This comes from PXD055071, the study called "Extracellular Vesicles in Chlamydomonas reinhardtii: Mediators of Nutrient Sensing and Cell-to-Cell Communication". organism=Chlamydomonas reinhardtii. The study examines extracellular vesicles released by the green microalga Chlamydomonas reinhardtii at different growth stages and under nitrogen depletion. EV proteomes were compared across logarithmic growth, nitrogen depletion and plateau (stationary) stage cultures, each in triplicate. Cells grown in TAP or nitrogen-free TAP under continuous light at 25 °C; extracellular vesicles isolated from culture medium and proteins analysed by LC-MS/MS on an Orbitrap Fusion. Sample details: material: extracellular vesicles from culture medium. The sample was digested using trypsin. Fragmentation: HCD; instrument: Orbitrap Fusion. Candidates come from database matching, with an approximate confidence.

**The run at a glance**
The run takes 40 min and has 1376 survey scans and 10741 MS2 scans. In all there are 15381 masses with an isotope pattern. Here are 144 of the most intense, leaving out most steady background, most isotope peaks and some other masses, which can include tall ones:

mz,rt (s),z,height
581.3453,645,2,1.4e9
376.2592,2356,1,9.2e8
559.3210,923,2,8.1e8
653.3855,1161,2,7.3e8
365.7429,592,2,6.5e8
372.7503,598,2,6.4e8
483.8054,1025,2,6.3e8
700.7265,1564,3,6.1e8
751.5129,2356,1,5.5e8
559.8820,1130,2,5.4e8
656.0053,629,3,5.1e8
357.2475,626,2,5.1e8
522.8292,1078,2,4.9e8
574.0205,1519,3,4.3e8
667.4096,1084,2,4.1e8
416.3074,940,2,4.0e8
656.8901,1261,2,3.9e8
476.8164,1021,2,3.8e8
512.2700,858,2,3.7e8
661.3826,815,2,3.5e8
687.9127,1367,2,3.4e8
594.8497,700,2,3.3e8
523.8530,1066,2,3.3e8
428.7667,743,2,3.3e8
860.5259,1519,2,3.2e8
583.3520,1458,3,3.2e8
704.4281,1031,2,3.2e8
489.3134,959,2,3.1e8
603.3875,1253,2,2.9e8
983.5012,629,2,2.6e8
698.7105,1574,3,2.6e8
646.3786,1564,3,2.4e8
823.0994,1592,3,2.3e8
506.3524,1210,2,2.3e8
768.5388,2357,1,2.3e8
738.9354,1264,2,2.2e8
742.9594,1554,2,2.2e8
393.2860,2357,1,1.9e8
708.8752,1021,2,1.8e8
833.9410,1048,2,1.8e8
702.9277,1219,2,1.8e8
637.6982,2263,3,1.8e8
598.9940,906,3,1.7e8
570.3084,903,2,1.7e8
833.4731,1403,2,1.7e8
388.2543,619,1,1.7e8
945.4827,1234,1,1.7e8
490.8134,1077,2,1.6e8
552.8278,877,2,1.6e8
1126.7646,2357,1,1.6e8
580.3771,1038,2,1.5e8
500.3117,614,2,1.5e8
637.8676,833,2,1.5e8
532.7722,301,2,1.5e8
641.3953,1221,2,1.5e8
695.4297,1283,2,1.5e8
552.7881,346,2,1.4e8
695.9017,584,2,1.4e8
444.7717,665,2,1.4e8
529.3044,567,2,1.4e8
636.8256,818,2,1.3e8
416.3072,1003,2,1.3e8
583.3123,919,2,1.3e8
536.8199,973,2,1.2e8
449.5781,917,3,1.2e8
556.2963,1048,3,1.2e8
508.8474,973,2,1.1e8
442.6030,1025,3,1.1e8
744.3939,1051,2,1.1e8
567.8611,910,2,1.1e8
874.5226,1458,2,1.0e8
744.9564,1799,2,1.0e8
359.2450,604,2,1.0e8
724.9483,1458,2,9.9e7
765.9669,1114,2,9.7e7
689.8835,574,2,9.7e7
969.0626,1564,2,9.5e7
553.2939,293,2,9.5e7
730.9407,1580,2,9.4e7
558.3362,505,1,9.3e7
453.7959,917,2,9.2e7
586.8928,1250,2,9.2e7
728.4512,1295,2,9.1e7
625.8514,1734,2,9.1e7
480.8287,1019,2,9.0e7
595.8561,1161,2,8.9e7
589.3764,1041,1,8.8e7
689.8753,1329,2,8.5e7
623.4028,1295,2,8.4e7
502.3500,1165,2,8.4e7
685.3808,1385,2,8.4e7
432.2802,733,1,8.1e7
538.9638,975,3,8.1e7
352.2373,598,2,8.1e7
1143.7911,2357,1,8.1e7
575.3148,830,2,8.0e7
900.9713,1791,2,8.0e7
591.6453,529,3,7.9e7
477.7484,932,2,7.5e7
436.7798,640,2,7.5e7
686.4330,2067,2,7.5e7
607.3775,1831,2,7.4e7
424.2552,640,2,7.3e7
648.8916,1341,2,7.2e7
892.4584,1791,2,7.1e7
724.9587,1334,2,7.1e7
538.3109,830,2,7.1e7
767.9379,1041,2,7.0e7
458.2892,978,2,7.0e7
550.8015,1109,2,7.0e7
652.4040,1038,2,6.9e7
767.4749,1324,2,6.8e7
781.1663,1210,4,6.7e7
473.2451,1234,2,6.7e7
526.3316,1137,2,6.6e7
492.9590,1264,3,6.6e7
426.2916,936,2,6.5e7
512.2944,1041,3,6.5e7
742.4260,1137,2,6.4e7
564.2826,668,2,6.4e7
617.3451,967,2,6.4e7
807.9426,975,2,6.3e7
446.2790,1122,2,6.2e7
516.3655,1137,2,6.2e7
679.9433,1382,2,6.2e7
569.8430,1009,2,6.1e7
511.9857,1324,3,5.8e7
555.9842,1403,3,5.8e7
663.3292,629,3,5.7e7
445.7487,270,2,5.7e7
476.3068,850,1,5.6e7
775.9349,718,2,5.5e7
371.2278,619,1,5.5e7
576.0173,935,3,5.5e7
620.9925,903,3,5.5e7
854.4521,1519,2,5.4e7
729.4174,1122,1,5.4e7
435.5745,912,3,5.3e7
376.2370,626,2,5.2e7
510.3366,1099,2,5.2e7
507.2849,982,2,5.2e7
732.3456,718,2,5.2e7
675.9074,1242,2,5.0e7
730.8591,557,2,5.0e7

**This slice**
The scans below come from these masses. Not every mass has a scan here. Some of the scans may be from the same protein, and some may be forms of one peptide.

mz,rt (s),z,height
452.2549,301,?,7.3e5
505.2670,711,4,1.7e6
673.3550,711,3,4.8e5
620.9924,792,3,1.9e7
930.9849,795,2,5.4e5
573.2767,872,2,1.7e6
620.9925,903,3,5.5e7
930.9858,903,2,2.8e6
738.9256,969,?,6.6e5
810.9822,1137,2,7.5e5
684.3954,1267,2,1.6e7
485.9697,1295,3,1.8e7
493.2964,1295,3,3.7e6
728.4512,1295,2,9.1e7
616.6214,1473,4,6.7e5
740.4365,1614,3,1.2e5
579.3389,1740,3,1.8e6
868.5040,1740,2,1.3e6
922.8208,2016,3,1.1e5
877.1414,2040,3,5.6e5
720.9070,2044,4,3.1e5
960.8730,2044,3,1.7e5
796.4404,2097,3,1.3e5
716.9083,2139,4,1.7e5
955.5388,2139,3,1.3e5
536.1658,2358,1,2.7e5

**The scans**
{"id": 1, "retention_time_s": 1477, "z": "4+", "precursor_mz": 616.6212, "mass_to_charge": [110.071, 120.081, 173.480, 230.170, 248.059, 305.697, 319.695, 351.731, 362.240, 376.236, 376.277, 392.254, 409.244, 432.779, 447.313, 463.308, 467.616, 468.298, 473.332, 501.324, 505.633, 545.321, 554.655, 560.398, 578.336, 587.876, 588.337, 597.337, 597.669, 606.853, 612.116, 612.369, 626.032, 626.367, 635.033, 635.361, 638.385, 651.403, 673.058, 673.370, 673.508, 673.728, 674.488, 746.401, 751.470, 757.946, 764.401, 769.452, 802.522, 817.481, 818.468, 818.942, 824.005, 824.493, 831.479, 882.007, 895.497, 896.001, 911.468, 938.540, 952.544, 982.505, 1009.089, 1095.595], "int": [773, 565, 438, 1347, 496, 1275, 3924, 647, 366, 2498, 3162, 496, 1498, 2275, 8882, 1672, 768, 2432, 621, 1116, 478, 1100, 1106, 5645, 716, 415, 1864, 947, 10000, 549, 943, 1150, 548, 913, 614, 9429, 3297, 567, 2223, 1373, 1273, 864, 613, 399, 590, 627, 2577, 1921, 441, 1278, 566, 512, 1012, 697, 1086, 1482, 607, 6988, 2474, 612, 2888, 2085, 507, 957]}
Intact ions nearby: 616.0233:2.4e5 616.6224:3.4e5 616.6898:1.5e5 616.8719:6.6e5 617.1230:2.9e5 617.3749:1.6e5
Fragment ions: Imm-F = 120.08, tag ion = 230.17, b2++ = 351.73, y1 = 376.28, b4+++ = 392.25, b3++ = 409.24, y2 = 447.31, b6+++ = 467.62, b8+++ = 505.63, b9+++ = 554.66, y3 = 560.40, b4++ = 587.88, y9-NH3++ = 588.34, b10+++ = 597.67, parent-H2O++++ = 612.12, parent-NH3++++ = 612.37, b11+++ = 635.36, b12+++ = 673.06, b8++ = 757.95, y5 = 802.52, b3 = 817.48, y11++ = 824.01, b9++ = 831.48, b10++ = 896.00, b11++ = 952.54, b12++ = 1009.09
Best candidate: [TMT6plex]-K[TMT6plex]DDK[TMT6plex]PEGGFEILAK[TMT6plex] - 99%
From: isoleucine--tRNA ligase (CHLRE_16g651750v5, A8J9F3)

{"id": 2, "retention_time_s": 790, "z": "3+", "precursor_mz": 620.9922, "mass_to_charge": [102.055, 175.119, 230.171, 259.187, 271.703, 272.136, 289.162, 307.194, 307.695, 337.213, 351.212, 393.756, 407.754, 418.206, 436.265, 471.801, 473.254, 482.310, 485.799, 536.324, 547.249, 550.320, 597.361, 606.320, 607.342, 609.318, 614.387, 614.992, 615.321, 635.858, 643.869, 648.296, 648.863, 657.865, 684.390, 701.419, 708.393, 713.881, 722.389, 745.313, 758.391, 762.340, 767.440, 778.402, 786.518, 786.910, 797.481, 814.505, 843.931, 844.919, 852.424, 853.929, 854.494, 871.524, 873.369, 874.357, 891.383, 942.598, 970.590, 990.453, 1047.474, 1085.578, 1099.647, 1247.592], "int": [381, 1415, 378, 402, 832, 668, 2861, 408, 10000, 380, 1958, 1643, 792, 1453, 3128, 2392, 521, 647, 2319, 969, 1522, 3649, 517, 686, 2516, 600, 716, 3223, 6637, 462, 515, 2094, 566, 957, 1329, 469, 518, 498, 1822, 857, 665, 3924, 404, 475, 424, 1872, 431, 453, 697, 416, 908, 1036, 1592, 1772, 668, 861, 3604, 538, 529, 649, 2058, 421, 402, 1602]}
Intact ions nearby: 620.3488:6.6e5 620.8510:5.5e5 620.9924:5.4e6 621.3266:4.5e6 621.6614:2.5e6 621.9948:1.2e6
Fragment ions: Imm-E = 102.06, y1 = 175.12, tag ion = 230.17, y2-NH3 = 272.14, y2 = 289.16, b3++ = 307.70, b4++ = 351.21, b5++ = 407.75, y3 = 418.21, b6++ = 436.27, b7++ = 485.80, y4 = 547.25, b8++ = 550.32, b3-NH3 = 597.36, b9++ = 607.34, b3 = 614.39, parent-H2O+++ = 614.99, parent-NH3+++ = 615.32, y5 = 648.30, b10-H2O++ = 648.86, b10++ = 657.87, b4-NH3 = 684.39, b4 = 701.42, b11-NH3++ = 713.88, b11++ = 722.39, y6-NH3 = 745.31, y6 = 762.34, b12-NH3++ = 778.40, b12++ = 786.91, b5-NH3 = 797.48, b5 = 814.51, b13++ = 843.93, b6-NH3 = 854.49, b6 = 871.52, y7-H2O = 873.37, y7-NH3 = 874.36, y7 = 891.38, a7 = 942.60, b7 = 970.59, y8 = 990.45, y9 = 1047.47, y11 = 1247.59
Best candidate: [TMT6plex]-RLDSIGVENTEENR - 99%
From: Fructose-bisphosphate aldolase 1, chloroplastic (ALDCHL, Q42690)

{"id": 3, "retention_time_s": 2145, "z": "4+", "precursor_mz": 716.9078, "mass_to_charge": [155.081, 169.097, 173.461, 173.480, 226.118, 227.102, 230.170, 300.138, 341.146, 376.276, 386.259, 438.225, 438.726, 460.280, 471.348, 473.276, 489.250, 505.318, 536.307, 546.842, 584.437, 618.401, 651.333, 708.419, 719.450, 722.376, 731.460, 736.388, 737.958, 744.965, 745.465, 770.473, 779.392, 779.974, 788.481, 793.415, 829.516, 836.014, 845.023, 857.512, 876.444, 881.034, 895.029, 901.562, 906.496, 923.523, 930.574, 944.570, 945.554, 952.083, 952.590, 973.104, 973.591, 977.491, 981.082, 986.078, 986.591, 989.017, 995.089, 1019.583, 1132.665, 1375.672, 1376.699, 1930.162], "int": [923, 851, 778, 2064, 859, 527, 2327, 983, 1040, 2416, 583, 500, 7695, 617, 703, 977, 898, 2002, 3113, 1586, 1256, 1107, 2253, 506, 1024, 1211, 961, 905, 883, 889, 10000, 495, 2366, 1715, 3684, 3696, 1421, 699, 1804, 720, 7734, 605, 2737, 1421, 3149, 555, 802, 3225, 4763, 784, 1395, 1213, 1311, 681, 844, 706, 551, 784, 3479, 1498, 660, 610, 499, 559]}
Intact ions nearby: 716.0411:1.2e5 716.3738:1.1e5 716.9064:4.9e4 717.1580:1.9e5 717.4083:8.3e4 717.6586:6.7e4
Fragment ions: internal-PG = 155.08, internal-PA = 169.10, internal-PGA = 226.12, tag ion = 230.17, internal-PAM = 300.14, internal-PGAD = 341.15, y1 = 376.28, y6++ = 438.73, b2 = 460.28, internal-LK[TMT6plex] = 471.35, y7++ = 489.25, y2 = 536.31, internal-LLK[TMT6plex] = 584.44, y3 = 651.33, y4 = 722.38, b4 = 736.39, b9++ = 745.47, y5 = 779.39, b5 = 793.42, b11++ = 829.52, y6 = 876.44, b12++ = 895.03, b6 = 906.50, y13++ = 923.52, b13++ = 944.57, y7 = 977.49, b14-H2O++ = 986.08, b14++ = 995.09, b7 = 1019.58, b8 = 1132.67
Best candidate: [TMT6plex]-VMFEGILLK[TMT6plex]PAMVTPGADC[Carbamidomethyl]K[TMT6plex] - 99%
From: Fructose-bisphosphate aldolase 1, chloroplastic (ALDCHL, Q42690)

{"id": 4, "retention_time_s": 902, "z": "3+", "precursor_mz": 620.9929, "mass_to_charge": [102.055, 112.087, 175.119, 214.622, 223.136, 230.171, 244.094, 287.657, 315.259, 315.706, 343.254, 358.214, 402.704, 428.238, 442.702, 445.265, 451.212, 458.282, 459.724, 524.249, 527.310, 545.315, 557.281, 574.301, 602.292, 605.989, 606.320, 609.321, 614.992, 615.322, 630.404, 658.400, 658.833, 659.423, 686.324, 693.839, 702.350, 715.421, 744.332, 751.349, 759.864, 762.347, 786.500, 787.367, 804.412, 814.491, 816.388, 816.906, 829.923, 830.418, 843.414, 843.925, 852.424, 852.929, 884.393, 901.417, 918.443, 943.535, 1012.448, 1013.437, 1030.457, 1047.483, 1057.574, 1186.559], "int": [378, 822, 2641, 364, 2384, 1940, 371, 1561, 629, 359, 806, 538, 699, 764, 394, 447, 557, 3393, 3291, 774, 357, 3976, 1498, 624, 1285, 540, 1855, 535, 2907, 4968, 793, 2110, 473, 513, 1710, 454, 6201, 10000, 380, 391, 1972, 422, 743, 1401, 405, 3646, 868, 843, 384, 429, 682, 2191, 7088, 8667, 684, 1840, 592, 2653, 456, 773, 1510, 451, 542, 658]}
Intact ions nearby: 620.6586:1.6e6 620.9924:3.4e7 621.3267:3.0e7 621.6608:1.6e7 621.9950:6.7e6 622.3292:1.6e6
Fragment ions: Imm-E = 102.06, Imm-R-NH3 = 112.09, y1 = 175.12, y3-NH3++ = 214.62, y3++ = 223.14, tag ion = 230.17, internal-EN = 244.09, y4++ = 287.66, a1 = 315.26, b1 = 343.25, y6++ = 402.70, y3-NH3 = 428.24, y3 = 445.27, y7-NH3++ = 451.21, b2 = 458.28, y7++ = 459.72, y8++ = 524.25, b3-H2O = 527.31, b3 = 545.32, y4-NH3 = 557.28, y4 = 574.30, y10++ = 602.29, parent-H2O+++ = 614.99, parent-NH3+++ = 615.32, a4 = 630.40, b4 = 658.40, y11++ = 658.83, y5-NH3 = 686.32, y12-NH3++ = 693.84, y12++ = 702.35, b5 = 715.42, y13-NH3++ = 751.35, y13++ = 759.86, a6 = 786.50, y6-NH3 = 787.37, b6 = 814.49, b13++ = 843.93, y7-NH3 = 901.42, y7 = 918.44, b7 = 943.54, y8-NH3 = 1030.46, y8 = 1047.48, b8 = 1057.57, y10-NH3 = 1186.56
Best candidate: [TMT6plex]-LDSIGVENTEENRR - 99%
From: Fructose-bisphosphate aldolase 1, chloroplastic (ALDCHL, Q42690)

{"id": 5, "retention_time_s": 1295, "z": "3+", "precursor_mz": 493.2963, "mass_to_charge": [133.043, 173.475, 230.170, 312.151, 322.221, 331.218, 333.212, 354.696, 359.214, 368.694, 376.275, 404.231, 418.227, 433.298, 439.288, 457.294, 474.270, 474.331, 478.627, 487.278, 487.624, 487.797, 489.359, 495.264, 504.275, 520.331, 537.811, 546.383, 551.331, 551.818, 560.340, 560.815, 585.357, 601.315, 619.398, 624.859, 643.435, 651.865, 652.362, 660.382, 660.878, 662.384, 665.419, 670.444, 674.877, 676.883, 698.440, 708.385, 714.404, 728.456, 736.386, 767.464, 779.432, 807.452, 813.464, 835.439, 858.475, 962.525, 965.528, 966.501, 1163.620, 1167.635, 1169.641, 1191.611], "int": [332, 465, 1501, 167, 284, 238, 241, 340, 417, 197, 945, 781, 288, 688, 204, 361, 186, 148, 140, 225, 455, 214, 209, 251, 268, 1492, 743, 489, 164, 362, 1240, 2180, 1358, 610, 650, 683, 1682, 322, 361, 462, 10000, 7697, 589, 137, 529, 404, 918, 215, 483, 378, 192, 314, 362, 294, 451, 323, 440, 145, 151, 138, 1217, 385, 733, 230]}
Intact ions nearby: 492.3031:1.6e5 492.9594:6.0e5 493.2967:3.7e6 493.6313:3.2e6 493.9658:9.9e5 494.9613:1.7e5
Fragment ions: no assignments
Best candidate: no peptide assigned

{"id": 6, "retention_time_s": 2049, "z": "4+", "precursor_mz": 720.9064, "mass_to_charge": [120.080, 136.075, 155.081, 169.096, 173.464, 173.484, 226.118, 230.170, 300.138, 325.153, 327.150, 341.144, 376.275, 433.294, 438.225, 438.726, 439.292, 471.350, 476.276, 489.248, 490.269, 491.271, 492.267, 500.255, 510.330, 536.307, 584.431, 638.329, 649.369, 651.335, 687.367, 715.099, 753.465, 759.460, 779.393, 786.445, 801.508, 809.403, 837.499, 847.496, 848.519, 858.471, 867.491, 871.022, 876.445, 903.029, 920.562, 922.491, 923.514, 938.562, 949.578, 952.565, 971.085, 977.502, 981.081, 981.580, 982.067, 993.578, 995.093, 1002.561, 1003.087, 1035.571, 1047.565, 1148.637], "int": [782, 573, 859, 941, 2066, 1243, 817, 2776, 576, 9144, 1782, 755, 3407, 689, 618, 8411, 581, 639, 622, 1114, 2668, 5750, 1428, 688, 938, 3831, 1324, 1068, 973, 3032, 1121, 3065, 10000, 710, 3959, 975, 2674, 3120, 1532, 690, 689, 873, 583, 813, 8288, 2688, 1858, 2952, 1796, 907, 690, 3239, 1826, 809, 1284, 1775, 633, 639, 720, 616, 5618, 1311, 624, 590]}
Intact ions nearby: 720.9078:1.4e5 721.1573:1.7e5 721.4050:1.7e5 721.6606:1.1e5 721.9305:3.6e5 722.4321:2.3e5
Relative to scan 3, this peptide measures about 15.99 Da heavier. Shared peaks include scan 3's y2, y3, y5, y6, y6++, y7, y7++ and y13++. Shifted by that mass, divided by the ion's charge: scan 3's b2 to 476.28, b5 to 809.40, b6 to 922.49, b7 to 1035.57, b9++ to 753.47.
Fragment ions: Imm-F = 120.08, internal-PG = 155.08, internal-PA = 169.10, internal-PGA = 226.12, tag ion = 230.17, internal-PAM = 300.14, internal-PGAD = 341.14, y1 = 376.28, y6++ = 438.73, internal-LK[TMT6plex] = 471.35, b2 = 476.28, y7++ = 489.25, internal-PAMVT = 500.26, y2 = 536.31, internal-LLK[TMT6plex] = 584.43, y3 = 651.34, b9++ = 753.47, y5 = 779.39, b5 = 809.40, b11++ = 837.50, y12-NH3++ = 858.47, y6 = 876.45, b12++ = 903.03, b6 = 922.49, y13++ = 923.51, b13++ = 952.57, y7 = 977.50, b14++ = 1003.09, b7 = 1035.57
Best candidate: [TMT6plex]-VM[Oxidation]FEGILLK[TMT6plex]PAMVTPGADC[Carbamidomethyl]K[TMT6plex] - 99%
From: Fructose-bisphosphate aldolase 1, chloroplastic (ALDCHL, Q42690)

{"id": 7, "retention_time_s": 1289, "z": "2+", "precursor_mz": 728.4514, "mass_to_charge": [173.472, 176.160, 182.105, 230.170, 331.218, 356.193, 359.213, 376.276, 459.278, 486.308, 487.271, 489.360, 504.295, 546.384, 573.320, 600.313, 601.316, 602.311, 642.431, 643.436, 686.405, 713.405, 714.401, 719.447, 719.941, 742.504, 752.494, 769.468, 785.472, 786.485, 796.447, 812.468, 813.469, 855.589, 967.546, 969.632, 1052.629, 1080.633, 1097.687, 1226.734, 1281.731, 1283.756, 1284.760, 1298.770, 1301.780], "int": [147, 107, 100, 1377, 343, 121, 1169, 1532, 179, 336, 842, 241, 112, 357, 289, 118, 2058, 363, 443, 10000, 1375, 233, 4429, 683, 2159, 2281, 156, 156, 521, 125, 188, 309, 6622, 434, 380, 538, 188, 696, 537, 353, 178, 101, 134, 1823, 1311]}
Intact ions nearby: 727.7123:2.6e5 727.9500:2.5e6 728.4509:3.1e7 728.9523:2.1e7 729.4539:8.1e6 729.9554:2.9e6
Fragment ions: tag ion = 230.17, a1 = 331.22, internal-QNI = 356.19, b1 = 359.21, y1 = 376.28, a2 = 459.28, b2 = 487.27, y2 = 489.36, y3 = 546.38, a3 = 573.32, b3 = 601.32, y4 = 643.44, a4 = 686.41, b4 = 714.40, parent-H2O++ = 719.45, parent-NH3++ = 719.94, y5 = 742.50, a5 = 785.47, b5-NH3 = 796.45, b5 = 813.47, y6 = 855.59, b7 = 967.55, y7 = 969.63, a8 = 1052.63, b8 = 1080.63, y8 = 1097.69
Best candidate: [TMT6plex]-EQNIVPGIK[TMT6plex] - 99%
From: Fructose-bisphosphate aldolase 1, chloroplastic (ALDCHL, Q42690)

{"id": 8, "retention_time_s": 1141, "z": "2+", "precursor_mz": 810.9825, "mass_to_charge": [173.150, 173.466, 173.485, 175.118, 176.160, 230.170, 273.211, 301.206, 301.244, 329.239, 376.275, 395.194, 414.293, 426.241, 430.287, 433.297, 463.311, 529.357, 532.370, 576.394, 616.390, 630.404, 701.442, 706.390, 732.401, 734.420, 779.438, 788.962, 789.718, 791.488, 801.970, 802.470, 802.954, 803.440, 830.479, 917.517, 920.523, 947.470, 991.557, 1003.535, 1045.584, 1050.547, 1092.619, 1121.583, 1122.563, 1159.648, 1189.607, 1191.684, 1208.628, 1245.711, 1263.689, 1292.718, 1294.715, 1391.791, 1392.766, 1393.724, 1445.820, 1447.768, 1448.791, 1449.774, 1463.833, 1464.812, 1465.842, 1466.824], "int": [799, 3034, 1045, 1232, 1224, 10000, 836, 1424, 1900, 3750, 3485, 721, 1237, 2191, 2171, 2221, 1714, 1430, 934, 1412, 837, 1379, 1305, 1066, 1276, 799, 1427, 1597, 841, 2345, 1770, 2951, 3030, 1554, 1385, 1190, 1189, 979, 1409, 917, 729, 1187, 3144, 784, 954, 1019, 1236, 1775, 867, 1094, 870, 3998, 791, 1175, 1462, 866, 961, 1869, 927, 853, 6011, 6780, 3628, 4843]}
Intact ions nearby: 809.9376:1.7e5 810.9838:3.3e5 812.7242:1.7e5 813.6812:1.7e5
Fragment ions: tag ion = 230.17, a1 = 301.24, b1 = 329.24, y1 = 376.28, b2 = 430.29, y2 = 463.31, b3 = 529.36, y3 = 576.39, b4 = 630.40, b5 = 701.44, y5 = 791.49, parent-H2O++ = 801.97, parent-NH3++ = 802.47, b6 = 830.48, b7 = 917.52, y6 = 920.52, y7 = 991.56, b8 = 1045.58, y8 = 1092.62, y9 = 1191.68, b10 = 1245.71, y10 = 1292.72
Best candidate: [TMT6plex]-VTVTAESQLSK[TMT6plex] - 99%
From: Large ribosomal subunit protein eL22 (CHLRE_07g357850v5, A8JI94)

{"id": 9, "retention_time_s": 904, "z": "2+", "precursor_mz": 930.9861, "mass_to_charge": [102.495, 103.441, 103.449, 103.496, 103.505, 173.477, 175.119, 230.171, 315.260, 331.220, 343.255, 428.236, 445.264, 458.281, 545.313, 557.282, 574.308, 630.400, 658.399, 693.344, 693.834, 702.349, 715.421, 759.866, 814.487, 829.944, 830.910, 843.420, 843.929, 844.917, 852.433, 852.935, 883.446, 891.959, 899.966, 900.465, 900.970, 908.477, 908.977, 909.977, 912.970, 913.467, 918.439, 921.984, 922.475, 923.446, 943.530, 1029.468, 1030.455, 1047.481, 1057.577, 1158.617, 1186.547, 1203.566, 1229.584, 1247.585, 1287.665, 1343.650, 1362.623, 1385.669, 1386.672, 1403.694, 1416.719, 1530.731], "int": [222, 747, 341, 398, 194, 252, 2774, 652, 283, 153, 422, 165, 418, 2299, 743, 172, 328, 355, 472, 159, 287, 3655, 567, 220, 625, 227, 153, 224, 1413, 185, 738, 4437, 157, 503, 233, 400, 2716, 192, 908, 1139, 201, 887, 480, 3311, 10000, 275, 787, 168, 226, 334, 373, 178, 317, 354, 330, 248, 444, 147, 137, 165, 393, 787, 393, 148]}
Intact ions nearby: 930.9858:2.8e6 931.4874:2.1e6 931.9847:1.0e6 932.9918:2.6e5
Same neutral mass as scan 4, at another charge and at about the same time. Recurring here: scan 4's b13++, y1, y3, y4, y7, y8, y12++ and y13++.
Fragment ions: y1 = 175.12, tag ion = 230.17, a1 = 315.26, y2 = 331.22, b1 = 343.26, y3-NH3 = 428.24, y3 = 445.26, b2 = 458.28, b3 = 545.31, y4-NH3 = 557.28, y4 = 574.31, a4 = 630.40, b4 = 658.40, y12-H2O++ = 693.34, y12-NH3++ = 693.83, y12++ = 702.35, b5 = 715.42, y13++ = 759.87, b6 = 814.49, b13++ = 843.93, y7 = 918.44, parent-H2O++ = 921.98, parent-NH3++ = 922.48, b7 = 943.53, y8-H2O = 1029.47, y8-NH3 = 1030.46, y8 = 1047.48, b8 = 1057.58, b9 = 1158.62, y10-NH3 = 1186.55, y10 = 1203.57, b10 = 1287.67, y12-H2O = 1385.67, y12-NH3 = 1386.67, y12 = 1403.69, b11 = 1416.72
Best candidate: [TMT6plex]-LDSIGVENTEENRR - 99%
From: Fructose-bisphosphate aldolase 1, chloroplastic (ALDCHL, Q42690)

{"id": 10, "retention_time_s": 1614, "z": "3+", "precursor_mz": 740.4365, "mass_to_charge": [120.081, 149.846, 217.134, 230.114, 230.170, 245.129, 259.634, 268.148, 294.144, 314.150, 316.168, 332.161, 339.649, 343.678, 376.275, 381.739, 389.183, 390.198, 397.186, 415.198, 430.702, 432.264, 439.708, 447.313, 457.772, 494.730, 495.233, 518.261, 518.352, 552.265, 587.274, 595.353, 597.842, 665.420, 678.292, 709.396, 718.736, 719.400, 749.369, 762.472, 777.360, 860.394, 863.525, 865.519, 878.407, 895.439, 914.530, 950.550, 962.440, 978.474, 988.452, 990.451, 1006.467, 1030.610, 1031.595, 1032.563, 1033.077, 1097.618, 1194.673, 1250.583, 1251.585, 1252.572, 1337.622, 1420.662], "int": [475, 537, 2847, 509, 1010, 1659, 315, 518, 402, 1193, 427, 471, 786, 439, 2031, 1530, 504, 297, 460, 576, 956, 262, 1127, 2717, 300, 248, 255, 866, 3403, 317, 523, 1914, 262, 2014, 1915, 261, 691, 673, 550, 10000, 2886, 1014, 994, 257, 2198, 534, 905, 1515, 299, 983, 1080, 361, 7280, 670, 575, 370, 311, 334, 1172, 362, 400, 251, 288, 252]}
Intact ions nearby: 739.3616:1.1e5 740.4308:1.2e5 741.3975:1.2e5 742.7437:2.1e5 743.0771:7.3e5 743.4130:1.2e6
Fragment ions: tag ion = 230.17, y1 = 376.28, b6++ = 595.35, y7 = 1030.61
Best candidate: [TMT6plex]-LK[TMT6plex]NYPDPTEVLDK[TMT6plex] - 60%; alternatively another sequence or form - 40%
From: isoleucine--tRNA ligase (CHLRE_16g651750v5, A8J9F3), if the peptide is right

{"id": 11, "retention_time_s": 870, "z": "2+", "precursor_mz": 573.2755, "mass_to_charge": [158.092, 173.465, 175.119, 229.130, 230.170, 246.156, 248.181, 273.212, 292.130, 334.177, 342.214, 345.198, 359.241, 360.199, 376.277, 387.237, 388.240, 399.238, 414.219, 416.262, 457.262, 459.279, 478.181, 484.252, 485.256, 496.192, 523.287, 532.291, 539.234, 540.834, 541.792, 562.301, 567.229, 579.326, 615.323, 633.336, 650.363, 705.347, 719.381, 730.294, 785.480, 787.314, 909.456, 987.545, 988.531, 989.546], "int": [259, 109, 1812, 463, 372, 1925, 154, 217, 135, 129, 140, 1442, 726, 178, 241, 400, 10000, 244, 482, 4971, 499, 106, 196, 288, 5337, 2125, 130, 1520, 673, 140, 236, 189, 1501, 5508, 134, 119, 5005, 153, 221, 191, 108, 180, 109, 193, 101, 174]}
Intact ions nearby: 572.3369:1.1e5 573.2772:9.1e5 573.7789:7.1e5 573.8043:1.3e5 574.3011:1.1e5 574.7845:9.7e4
Fragment ions: y1-NH3 = 158.09, y1 = 175.12, y2-NH3 = 229.13, tag ion = 230.17, y2 = 246.16, internal-AYG = 292.13, internal-YGL = 334.18, y3-NH3 = 342.21, b1 = 345.20, y3 = 359.24, y4-NH3 = 399.24, y4 = 416.26, b2-H2O = 478.18, b2 = 496.19, a3 = 539.23, y5-NH3 = 562.30, b3 = 567.23, y5 = 579.33, y6-NH3 = 633.34, y6 = 650.36, b4 = 730.29, b5 = 787.31
Best candidate: [TMT6plex]-DC[Trioxidation]AYGLAR - 90%
From: Fructose-bisphosphate aldolase 1, chloroplastic (ALDCHL, Q42690)

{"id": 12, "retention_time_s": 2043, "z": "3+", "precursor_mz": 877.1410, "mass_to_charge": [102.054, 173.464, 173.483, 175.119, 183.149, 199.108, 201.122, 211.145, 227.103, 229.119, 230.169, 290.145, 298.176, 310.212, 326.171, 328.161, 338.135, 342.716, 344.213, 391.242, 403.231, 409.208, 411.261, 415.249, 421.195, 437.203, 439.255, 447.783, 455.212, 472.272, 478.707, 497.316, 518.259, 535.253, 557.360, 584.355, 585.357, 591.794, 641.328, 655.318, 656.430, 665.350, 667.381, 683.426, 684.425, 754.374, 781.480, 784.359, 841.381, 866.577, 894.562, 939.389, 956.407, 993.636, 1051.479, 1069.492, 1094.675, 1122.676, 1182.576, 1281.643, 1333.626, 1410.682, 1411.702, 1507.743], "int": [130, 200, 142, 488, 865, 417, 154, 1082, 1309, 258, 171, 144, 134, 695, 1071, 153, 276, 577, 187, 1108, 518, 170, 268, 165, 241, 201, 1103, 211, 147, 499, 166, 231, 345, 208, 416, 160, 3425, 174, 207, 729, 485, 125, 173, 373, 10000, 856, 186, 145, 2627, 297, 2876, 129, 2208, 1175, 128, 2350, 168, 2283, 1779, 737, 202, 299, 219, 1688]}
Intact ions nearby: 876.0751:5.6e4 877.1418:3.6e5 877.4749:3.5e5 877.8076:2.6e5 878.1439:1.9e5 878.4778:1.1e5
Fragment ions: Imm-E = 102.05, y1 = 175.12, internal-PI-CO = 183.15, internal-EP-CO = 199.11, internal-VE-CO = 201.12, internal-PI = 211.15, internal-EP = 227.10, internal-VE = 229.12, tag ion = 230.17, y2 = 290.15, internal-LVP = 310.21, internal-VEP = 326.17, y5++ = 328.16, b1 = 344.21, y3 = 403.23, b2 = 415.25, y7++ = 421.20, internal-PIVE = 439.26, internal-VEPE = 455.21, b3 = 472.27, y8++ = 478.71, y4 = 518.26, y9++ = 535.25, a4 = 557.36, b4 = 585.36, y10++ = 591.79, y11++ = 641.33, y5 = 655.32, a5 = 656.43, internal-PIVEPE = 665.35, b5 = 684.43, y13++ = 754.37, b6 = 781.48, y6 = 784.36, y7 = 841.38, b7 = 894.56, y8-NH3 = 939.39, y8 = 956.41, b8 = 993.64, y9-H2O = 1051.48, y9 = 1069.49, a9 = 1094.68, b9 = 1122.68, y10 = 1182.58, y11 = 1281.64, y12 = 1410.68, y13 = 1507.74
Best candidate: [TMT6plex]-NAGLVPIVEPEVLLDGEHDIDR - 99%
From: Fructose-bisphosphate aldolase 1, chloroplastic (ALDCHL, Q42690)

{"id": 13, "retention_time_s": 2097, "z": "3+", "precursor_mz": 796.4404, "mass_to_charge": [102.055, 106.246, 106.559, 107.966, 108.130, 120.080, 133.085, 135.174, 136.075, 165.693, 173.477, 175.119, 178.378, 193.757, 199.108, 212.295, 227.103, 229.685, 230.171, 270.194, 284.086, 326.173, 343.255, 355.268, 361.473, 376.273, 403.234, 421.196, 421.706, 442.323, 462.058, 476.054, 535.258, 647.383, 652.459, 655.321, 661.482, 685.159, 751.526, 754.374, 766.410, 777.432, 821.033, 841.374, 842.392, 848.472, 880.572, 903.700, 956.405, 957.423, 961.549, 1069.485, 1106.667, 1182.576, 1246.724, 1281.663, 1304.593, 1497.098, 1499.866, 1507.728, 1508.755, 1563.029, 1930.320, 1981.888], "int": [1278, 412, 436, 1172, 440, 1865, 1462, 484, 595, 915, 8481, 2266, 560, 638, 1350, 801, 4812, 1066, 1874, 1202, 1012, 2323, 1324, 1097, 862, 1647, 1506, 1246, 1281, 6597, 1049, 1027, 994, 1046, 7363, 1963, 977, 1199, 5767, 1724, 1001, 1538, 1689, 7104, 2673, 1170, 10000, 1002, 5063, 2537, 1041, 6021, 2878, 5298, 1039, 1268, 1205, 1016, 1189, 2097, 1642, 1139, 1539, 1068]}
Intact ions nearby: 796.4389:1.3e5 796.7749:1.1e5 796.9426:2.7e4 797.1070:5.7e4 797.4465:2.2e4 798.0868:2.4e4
Compared with scan 12, the neutral mass is about 242.10 Da lighter. The peaks in common include that scan's y7++, y8, y9, y9++, y10, y11, y13 and y13++. Moved by the same mass: that scan's b4 to 343.26 (b1 here), b5 to 442.32 (b2 here), b7 to 652.46 (b4 here), b8 to 751.53 (b5 here), b9 to 880.57 (b6 here).
Fragment ions: Imm-E = 102.06, y1 = 175.12, internal-EP-CO = 199.11, internal-EP = 227.10, tag ion = 230.17, internal-VEP = 326.17, b1 = 343.26, y3 = 403.23, y7++ = 421.20, b2 = 442.32, y9++ = 535.26, b4 = 652.46, y5 = 655.32, b5 = 751.53, y13++ = 754.37, y7 = 841.37, b6 = 880.57, y8 = 956.41, y9 = 1069.49, b8 = 1106.67, y10 = 1182.58, y11 = 1281.66, y13 = 1507.73
Best candidate: [TMT6plex]-LVPIVEPEVLLDGEHDIDR - 99%
From: Fructose-bisphosphate aldolase 1, chloroplastic (ALDCHL, Q42690)

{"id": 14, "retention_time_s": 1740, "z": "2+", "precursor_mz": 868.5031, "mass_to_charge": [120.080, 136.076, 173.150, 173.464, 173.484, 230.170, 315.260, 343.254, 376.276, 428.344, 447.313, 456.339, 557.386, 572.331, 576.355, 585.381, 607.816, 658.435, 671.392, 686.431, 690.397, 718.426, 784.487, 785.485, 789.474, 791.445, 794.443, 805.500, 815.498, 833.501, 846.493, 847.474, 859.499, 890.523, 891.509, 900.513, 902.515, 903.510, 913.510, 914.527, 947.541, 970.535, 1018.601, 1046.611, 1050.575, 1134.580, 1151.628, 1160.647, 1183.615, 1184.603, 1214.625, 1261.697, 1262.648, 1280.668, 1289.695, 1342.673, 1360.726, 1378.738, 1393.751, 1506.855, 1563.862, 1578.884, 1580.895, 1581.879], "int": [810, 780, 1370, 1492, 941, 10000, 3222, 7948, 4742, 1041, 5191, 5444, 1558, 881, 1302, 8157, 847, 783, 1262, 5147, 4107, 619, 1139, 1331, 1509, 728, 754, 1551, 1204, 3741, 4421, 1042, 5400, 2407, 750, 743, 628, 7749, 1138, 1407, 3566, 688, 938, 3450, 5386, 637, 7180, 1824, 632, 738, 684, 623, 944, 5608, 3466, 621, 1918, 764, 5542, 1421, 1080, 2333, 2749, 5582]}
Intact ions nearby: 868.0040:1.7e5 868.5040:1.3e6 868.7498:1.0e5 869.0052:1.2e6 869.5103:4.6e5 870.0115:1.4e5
Fragment ions: Imm-F = 120.08, tag ion = 230.17, a1 = 315.26, b1 = 343.25, y1 = 376.28, a2 = 428.34, y2 = 447.31, b2 = 456.34, a3 = 557.39, y3 = 576.36, b3 = 585.38, a4 = 658.44, b4 = 686.43, y4 = 690.40, y5 = 789.47, a5 = 805.50, b5 = 833.50, y6 = 846.49, parent-H2O++ = 859.50, b6 = 890.52, y7 = 903.51, b7 = 947.54, b8 = 1046.61, y8 = 1050.58, y9 = 1151.63, b9 = 1160.65, a10 = 1261.70, y10-H2O = 1262.65, y10 = 1280.67, b10 = 1289.70, b11 = 1360.73, y11 = 1393.75
Best candidate: [TMT6plex]-LLETFGGVNEAK[TMT6plex] - 99%
From: Uncharacterized protein (CHLRE_12g520050v5, A8J613)

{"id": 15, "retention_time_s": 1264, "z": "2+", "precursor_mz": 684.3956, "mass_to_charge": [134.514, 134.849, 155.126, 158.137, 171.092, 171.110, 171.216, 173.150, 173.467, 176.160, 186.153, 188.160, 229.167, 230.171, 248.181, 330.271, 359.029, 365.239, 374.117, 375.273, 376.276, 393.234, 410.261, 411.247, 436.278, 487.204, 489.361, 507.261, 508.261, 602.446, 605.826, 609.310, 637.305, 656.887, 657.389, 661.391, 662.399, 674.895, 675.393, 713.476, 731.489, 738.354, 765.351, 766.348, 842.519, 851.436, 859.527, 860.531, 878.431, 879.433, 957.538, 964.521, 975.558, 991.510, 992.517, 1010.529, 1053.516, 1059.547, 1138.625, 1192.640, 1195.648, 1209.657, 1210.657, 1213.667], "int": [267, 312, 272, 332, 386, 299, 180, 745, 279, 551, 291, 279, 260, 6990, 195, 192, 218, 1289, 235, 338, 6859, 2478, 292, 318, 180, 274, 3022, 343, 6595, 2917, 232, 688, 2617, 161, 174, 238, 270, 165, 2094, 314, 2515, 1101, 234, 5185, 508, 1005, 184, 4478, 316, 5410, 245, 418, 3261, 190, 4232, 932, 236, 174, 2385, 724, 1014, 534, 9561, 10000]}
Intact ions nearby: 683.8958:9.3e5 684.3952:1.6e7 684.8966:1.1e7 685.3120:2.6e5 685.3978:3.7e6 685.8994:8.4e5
Fragment ions: tag ion = 230.17, a1 = 365.24, internal-DEE = 374.12, y1 = 376.28, b1 = 393.23, internal-DEEL = 487.20, y2 = 489.36, b2 = 508.26, y3 = 602.45, a3 = 609.31, b3 = 637.31, parent-H2O++ = 675.39, y4-H2O = 713.48, y4 = 731.49, a4 = 738.35, b4 = 766.35, y5-H2O = 842.52, a5 = 851.44, y5 = 860.53, b5 = 879.43, a6 = 964.52, y6 = 975.56, b6 = 992.52
Best candidate: [TMT6plex]-YDEELIK[TMT6plex] - 99%
From: Fructose-bisphosphate aldolase 1, chloroplastic (ALDCHL, Q42690)

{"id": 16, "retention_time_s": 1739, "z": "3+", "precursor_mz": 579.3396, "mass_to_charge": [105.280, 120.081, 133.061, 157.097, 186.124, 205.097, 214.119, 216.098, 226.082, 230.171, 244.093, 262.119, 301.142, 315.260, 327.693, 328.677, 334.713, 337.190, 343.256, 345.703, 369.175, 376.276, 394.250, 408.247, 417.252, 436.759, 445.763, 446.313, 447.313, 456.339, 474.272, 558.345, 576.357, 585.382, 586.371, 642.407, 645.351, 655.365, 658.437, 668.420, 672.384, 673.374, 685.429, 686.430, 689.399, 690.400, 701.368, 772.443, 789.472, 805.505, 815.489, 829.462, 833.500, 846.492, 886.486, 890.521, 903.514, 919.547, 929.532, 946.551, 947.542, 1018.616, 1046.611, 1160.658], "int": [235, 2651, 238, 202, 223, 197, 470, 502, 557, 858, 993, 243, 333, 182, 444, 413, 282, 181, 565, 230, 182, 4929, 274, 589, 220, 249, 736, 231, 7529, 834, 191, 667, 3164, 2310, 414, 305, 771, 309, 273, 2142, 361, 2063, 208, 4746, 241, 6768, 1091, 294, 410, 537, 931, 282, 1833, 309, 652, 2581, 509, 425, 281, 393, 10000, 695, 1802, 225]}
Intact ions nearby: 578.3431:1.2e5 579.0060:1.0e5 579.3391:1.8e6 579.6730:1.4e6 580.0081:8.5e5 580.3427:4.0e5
The same neutral mass as scan 14, at another charge and at about the same time. Shared peaks include scan 14's b9, y1, y2, y3, y4, y5, y6 and y7.
Fragment ions: Imm-F = 120.08, internal-GV = 157.10, internal-VN-CO = 186.12, internal-FG = 205.10, internal-VN = 214.12, internal-NE-CO = 216.10, internal-NE-H2O = 226.08, tag ion = 230.17, internal-NE = 244.09, internal-FGG = 262.12, a1 = 315.26, y4-NH3++ = 337.19, b1 = 343.26, y4++ = 345.70, y1 = 376.28, y2 = 447.31, b2 = 456.34, y3-H2O = 558.35, y3 = 576.36, b3 = 585.38, a4 = 658.44, b4-H2O = 668.42, y4-H2O = 672.38, y4-NH3 = 673.37, b4 = 686.43, y4 = 690.40, y5-NH3 = 772.44, y5 = 789.47, a5 = 805.51, b5-H2O = 815.49, y6-NH3 = 829.46, b5 = 833.50, y6 = 846.49, y7-NH3 = 886.49, b6 = 890.52, y7 = 903.51, a7 = 919.55, b7-H2O = 929.53, b7 = 947.54, a8 = 1018.62, b8 = 1046.61, b9 = 1160.66
Best candidate: [TMT6plex]-LLETFGGVNEAK[TMT6plex] - 99%
From: Uncharacterized protein (CHLRE_12g520050v5, A8J613)

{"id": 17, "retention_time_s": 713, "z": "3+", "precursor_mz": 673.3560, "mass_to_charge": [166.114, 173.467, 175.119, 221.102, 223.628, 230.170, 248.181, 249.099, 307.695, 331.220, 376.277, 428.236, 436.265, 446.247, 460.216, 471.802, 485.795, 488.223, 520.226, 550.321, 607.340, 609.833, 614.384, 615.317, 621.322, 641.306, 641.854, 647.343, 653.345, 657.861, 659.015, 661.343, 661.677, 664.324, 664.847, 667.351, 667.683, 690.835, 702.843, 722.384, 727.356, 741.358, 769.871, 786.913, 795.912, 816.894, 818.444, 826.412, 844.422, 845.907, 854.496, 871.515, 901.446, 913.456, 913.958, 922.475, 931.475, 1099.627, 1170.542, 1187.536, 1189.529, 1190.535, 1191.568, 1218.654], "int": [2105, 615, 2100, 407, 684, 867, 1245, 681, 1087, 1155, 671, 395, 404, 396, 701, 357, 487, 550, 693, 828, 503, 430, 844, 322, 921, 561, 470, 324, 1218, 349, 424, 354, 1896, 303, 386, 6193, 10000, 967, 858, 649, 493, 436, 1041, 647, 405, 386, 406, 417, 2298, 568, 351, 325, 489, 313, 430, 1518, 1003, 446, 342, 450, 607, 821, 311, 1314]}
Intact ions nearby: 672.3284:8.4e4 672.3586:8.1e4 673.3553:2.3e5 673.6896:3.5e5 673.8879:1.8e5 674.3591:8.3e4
Compared with scan 9, the neutral mass is about 157.09 Da heavier. Recurring here: scan 9's y1 and y2. Moved by the same mass, divided by the ion's charge: scan 9's b13++ to 922.48 (b14++ here).
Fragment ions: y2++ = 166.11, y1 = 175.12, y3++ = 223.63, tag ion = 230.17, b3++ = 307.70, y2 = 331.22, y3-H2O = 428.24, b6++ = 436.27, y3 = 446.25, y7++ = 460.22, b7++ = 485.80, b8++ = 550.32, b9++ = 607.34, b3 = 614.38, b10++ = 657.86, parent-H2O+++ = 667.35, parent-NH3+++ = 667.68, y12++ = 702.84, b11++ = 722.38, b12++ = 786.91, y14++ = 816.89, b13++ = 844.42, b6-NH3 = 854.50, b6 = 871.52, b14-H2O++ = 913.46, b14-NH3++ = 913.96, b14++ = 922.48, b8 = 1099.63, y10-NH3 = 1187.54
Best candidate: [TMT6plex]-RLDSIGVENTEEN[Deamidated]RR - 99%
From: Fructose-bisphosphate aldolase 1, chloroplastic (ALDCHL, Q42690)

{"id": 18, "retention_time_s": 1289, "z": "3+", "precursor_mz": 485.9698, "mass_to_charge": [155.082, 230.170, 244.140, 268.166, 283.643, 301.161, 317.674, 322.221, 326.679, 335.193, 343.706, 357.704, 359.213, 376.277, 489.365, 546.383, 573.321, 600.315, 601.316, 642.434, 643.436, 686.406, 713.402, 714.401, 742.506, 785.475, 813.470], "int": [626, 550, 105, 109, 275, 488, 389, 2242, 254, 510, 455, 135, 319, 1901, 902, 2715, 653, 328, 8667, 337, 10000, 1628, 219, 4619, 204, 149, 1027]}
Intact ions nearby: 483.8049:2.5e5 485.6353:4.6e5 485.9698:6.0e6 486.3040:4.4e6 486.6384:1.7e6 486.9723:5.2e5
Same neutral mass as scan 7, in a different charge state and at about the same time. Recurring here: scan 7's b3, b4, b5, y1, y2, y3, y4 and y5.
Fragment ions: internal-PG = 155.08, tag ion = 230.17, internal-PGI = 268.17, y4++ = 322.22, b1 = 359.21, y1 = 376.28, y2 = 489.37, y3 = 546.38, a3 = 573.32, b3 = 601.32, y4 = 643.44, a4 = 686.41, b4 = 714.40, y5 = 742.51, a5 = 785.48, b5 = 813.47
Best candidate: [TMT6plex]-EQNIVPGIK[TMT6plex] - 99%
From: Fructose-bisphosphate aldolase 1, chloroplastic (ALDCHL, Q42690)

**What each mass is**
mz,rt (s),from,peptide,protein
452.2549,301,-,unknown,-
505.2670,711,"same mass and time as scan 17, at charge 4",[TMT6plex]-RLDSIGVENTEEN[Deamidated]RR,ALDCHL
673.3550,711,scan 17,[TMT6plex]-RLDSIGVENTEEN[Deamidated]RR,ALDCHL
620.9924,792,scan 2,[TMT6plex]-RLDSIGVENTEENR,ALDCHL
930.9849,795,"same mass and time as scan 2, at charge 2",[TMT6plex]-RLDSIGVENTEENR,ALDCHL
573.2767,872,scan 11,[TMT6plex]-DC[Trioxidation]AYGLAR,ALDCHL
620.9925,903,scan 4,[TMT6plex]-LDSIGVENTEENRR,ALDCHL
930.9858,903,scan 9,[TMT6plex]-LDSIGVENTEENRR,ALDCHL
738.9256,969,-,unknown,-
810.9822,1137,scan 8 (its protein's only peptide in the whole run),[TMT6plex]-VTVTAESQLSK[TMT6plex],Large ribosomal subunit protein eL22 (A8JI94) (rests on one peptide)
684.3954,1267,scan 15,[TMT6plex]-YDEELIK[TMT6plex],ALDCHL
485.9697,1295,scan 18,[TMT6plex]-EQNIVPGIK[TMT6plex],ALDCHL
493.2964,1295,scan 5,unknown,-
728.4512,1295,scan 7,[TMT6plex]-EQNIVPGIK[TMT6plex],ALDCHL
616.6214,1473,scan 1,[TMT6plex]-K[TMT6plex]DDK[TMT6plex]PEGGFEILAK[TMT6plex],isoleucine--tRNA ligase (A8J9F3)
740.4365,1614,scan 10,[TMT6plex]-LK[TMT6plex]NYPDPTEVLDK[TMT6plex] (uncertain),"isoleucine--tRNA ligase (A8J9F3), if the peptide is right"
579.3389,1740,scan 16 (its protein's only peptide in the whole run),[TMT6plex]-LLETFGGVNEAK[TMT6plex],Uncharacterized protein (A8J613) (rests on one peptide)
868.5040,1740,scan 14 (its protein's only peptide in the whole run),[TMT6plex]-LLETFGGVNEAK[TMT6plex],Uncharacterized protein (A8J613) (rests on one peptide)
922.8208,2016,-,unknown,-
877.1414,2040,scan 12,[TMT6plex]-NAGLVPIVEPEVLLDGEHDIDR,ALDCHL
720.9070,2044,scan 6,[TMT6plex]-VM[Oxidation]FEGILLK[TMT6plex]PAMVTPGADC[Carbamidomethyl]K[TMT6plex],ALDCHL
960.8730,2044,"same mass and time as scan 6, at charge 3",[TMT6plex]-VM[Oxidation]FEGILLK[TMT6plex]PAMVTPGADC[Carbamidomethyl]K[TMT6plex],ALDCHL
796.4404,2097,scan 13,[TMT6plex]-LVPIVEPEVLLDGEHDIDR,ALDCHL
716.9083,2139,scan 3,[TMT6plex]-VMFEGILLK[TMT6plex]PAMVTPGADC[Carbamidomethyl]K[TMT6plex],ALDCHL
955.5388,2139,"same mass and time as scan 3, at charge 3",[TMT6plex]-VMFEGILLK[TMT6plex]PAMVTPGADC[Carbamidomethyl]K[TMT6plex],ALDCHL
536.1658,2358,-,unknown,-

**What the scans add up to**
- Scans 2, 3, 4, 6, 7, 9, 11, 12, 13, 15, 17 and 18: 9 peptides of Fructose-bisphosphate aldolase 1, chloroplastic (ALDCHL, Q42690). These scans cover residues 30-36, 61-75, 117-125, 182-189, 196-217 and 238-257 of its 377 residues.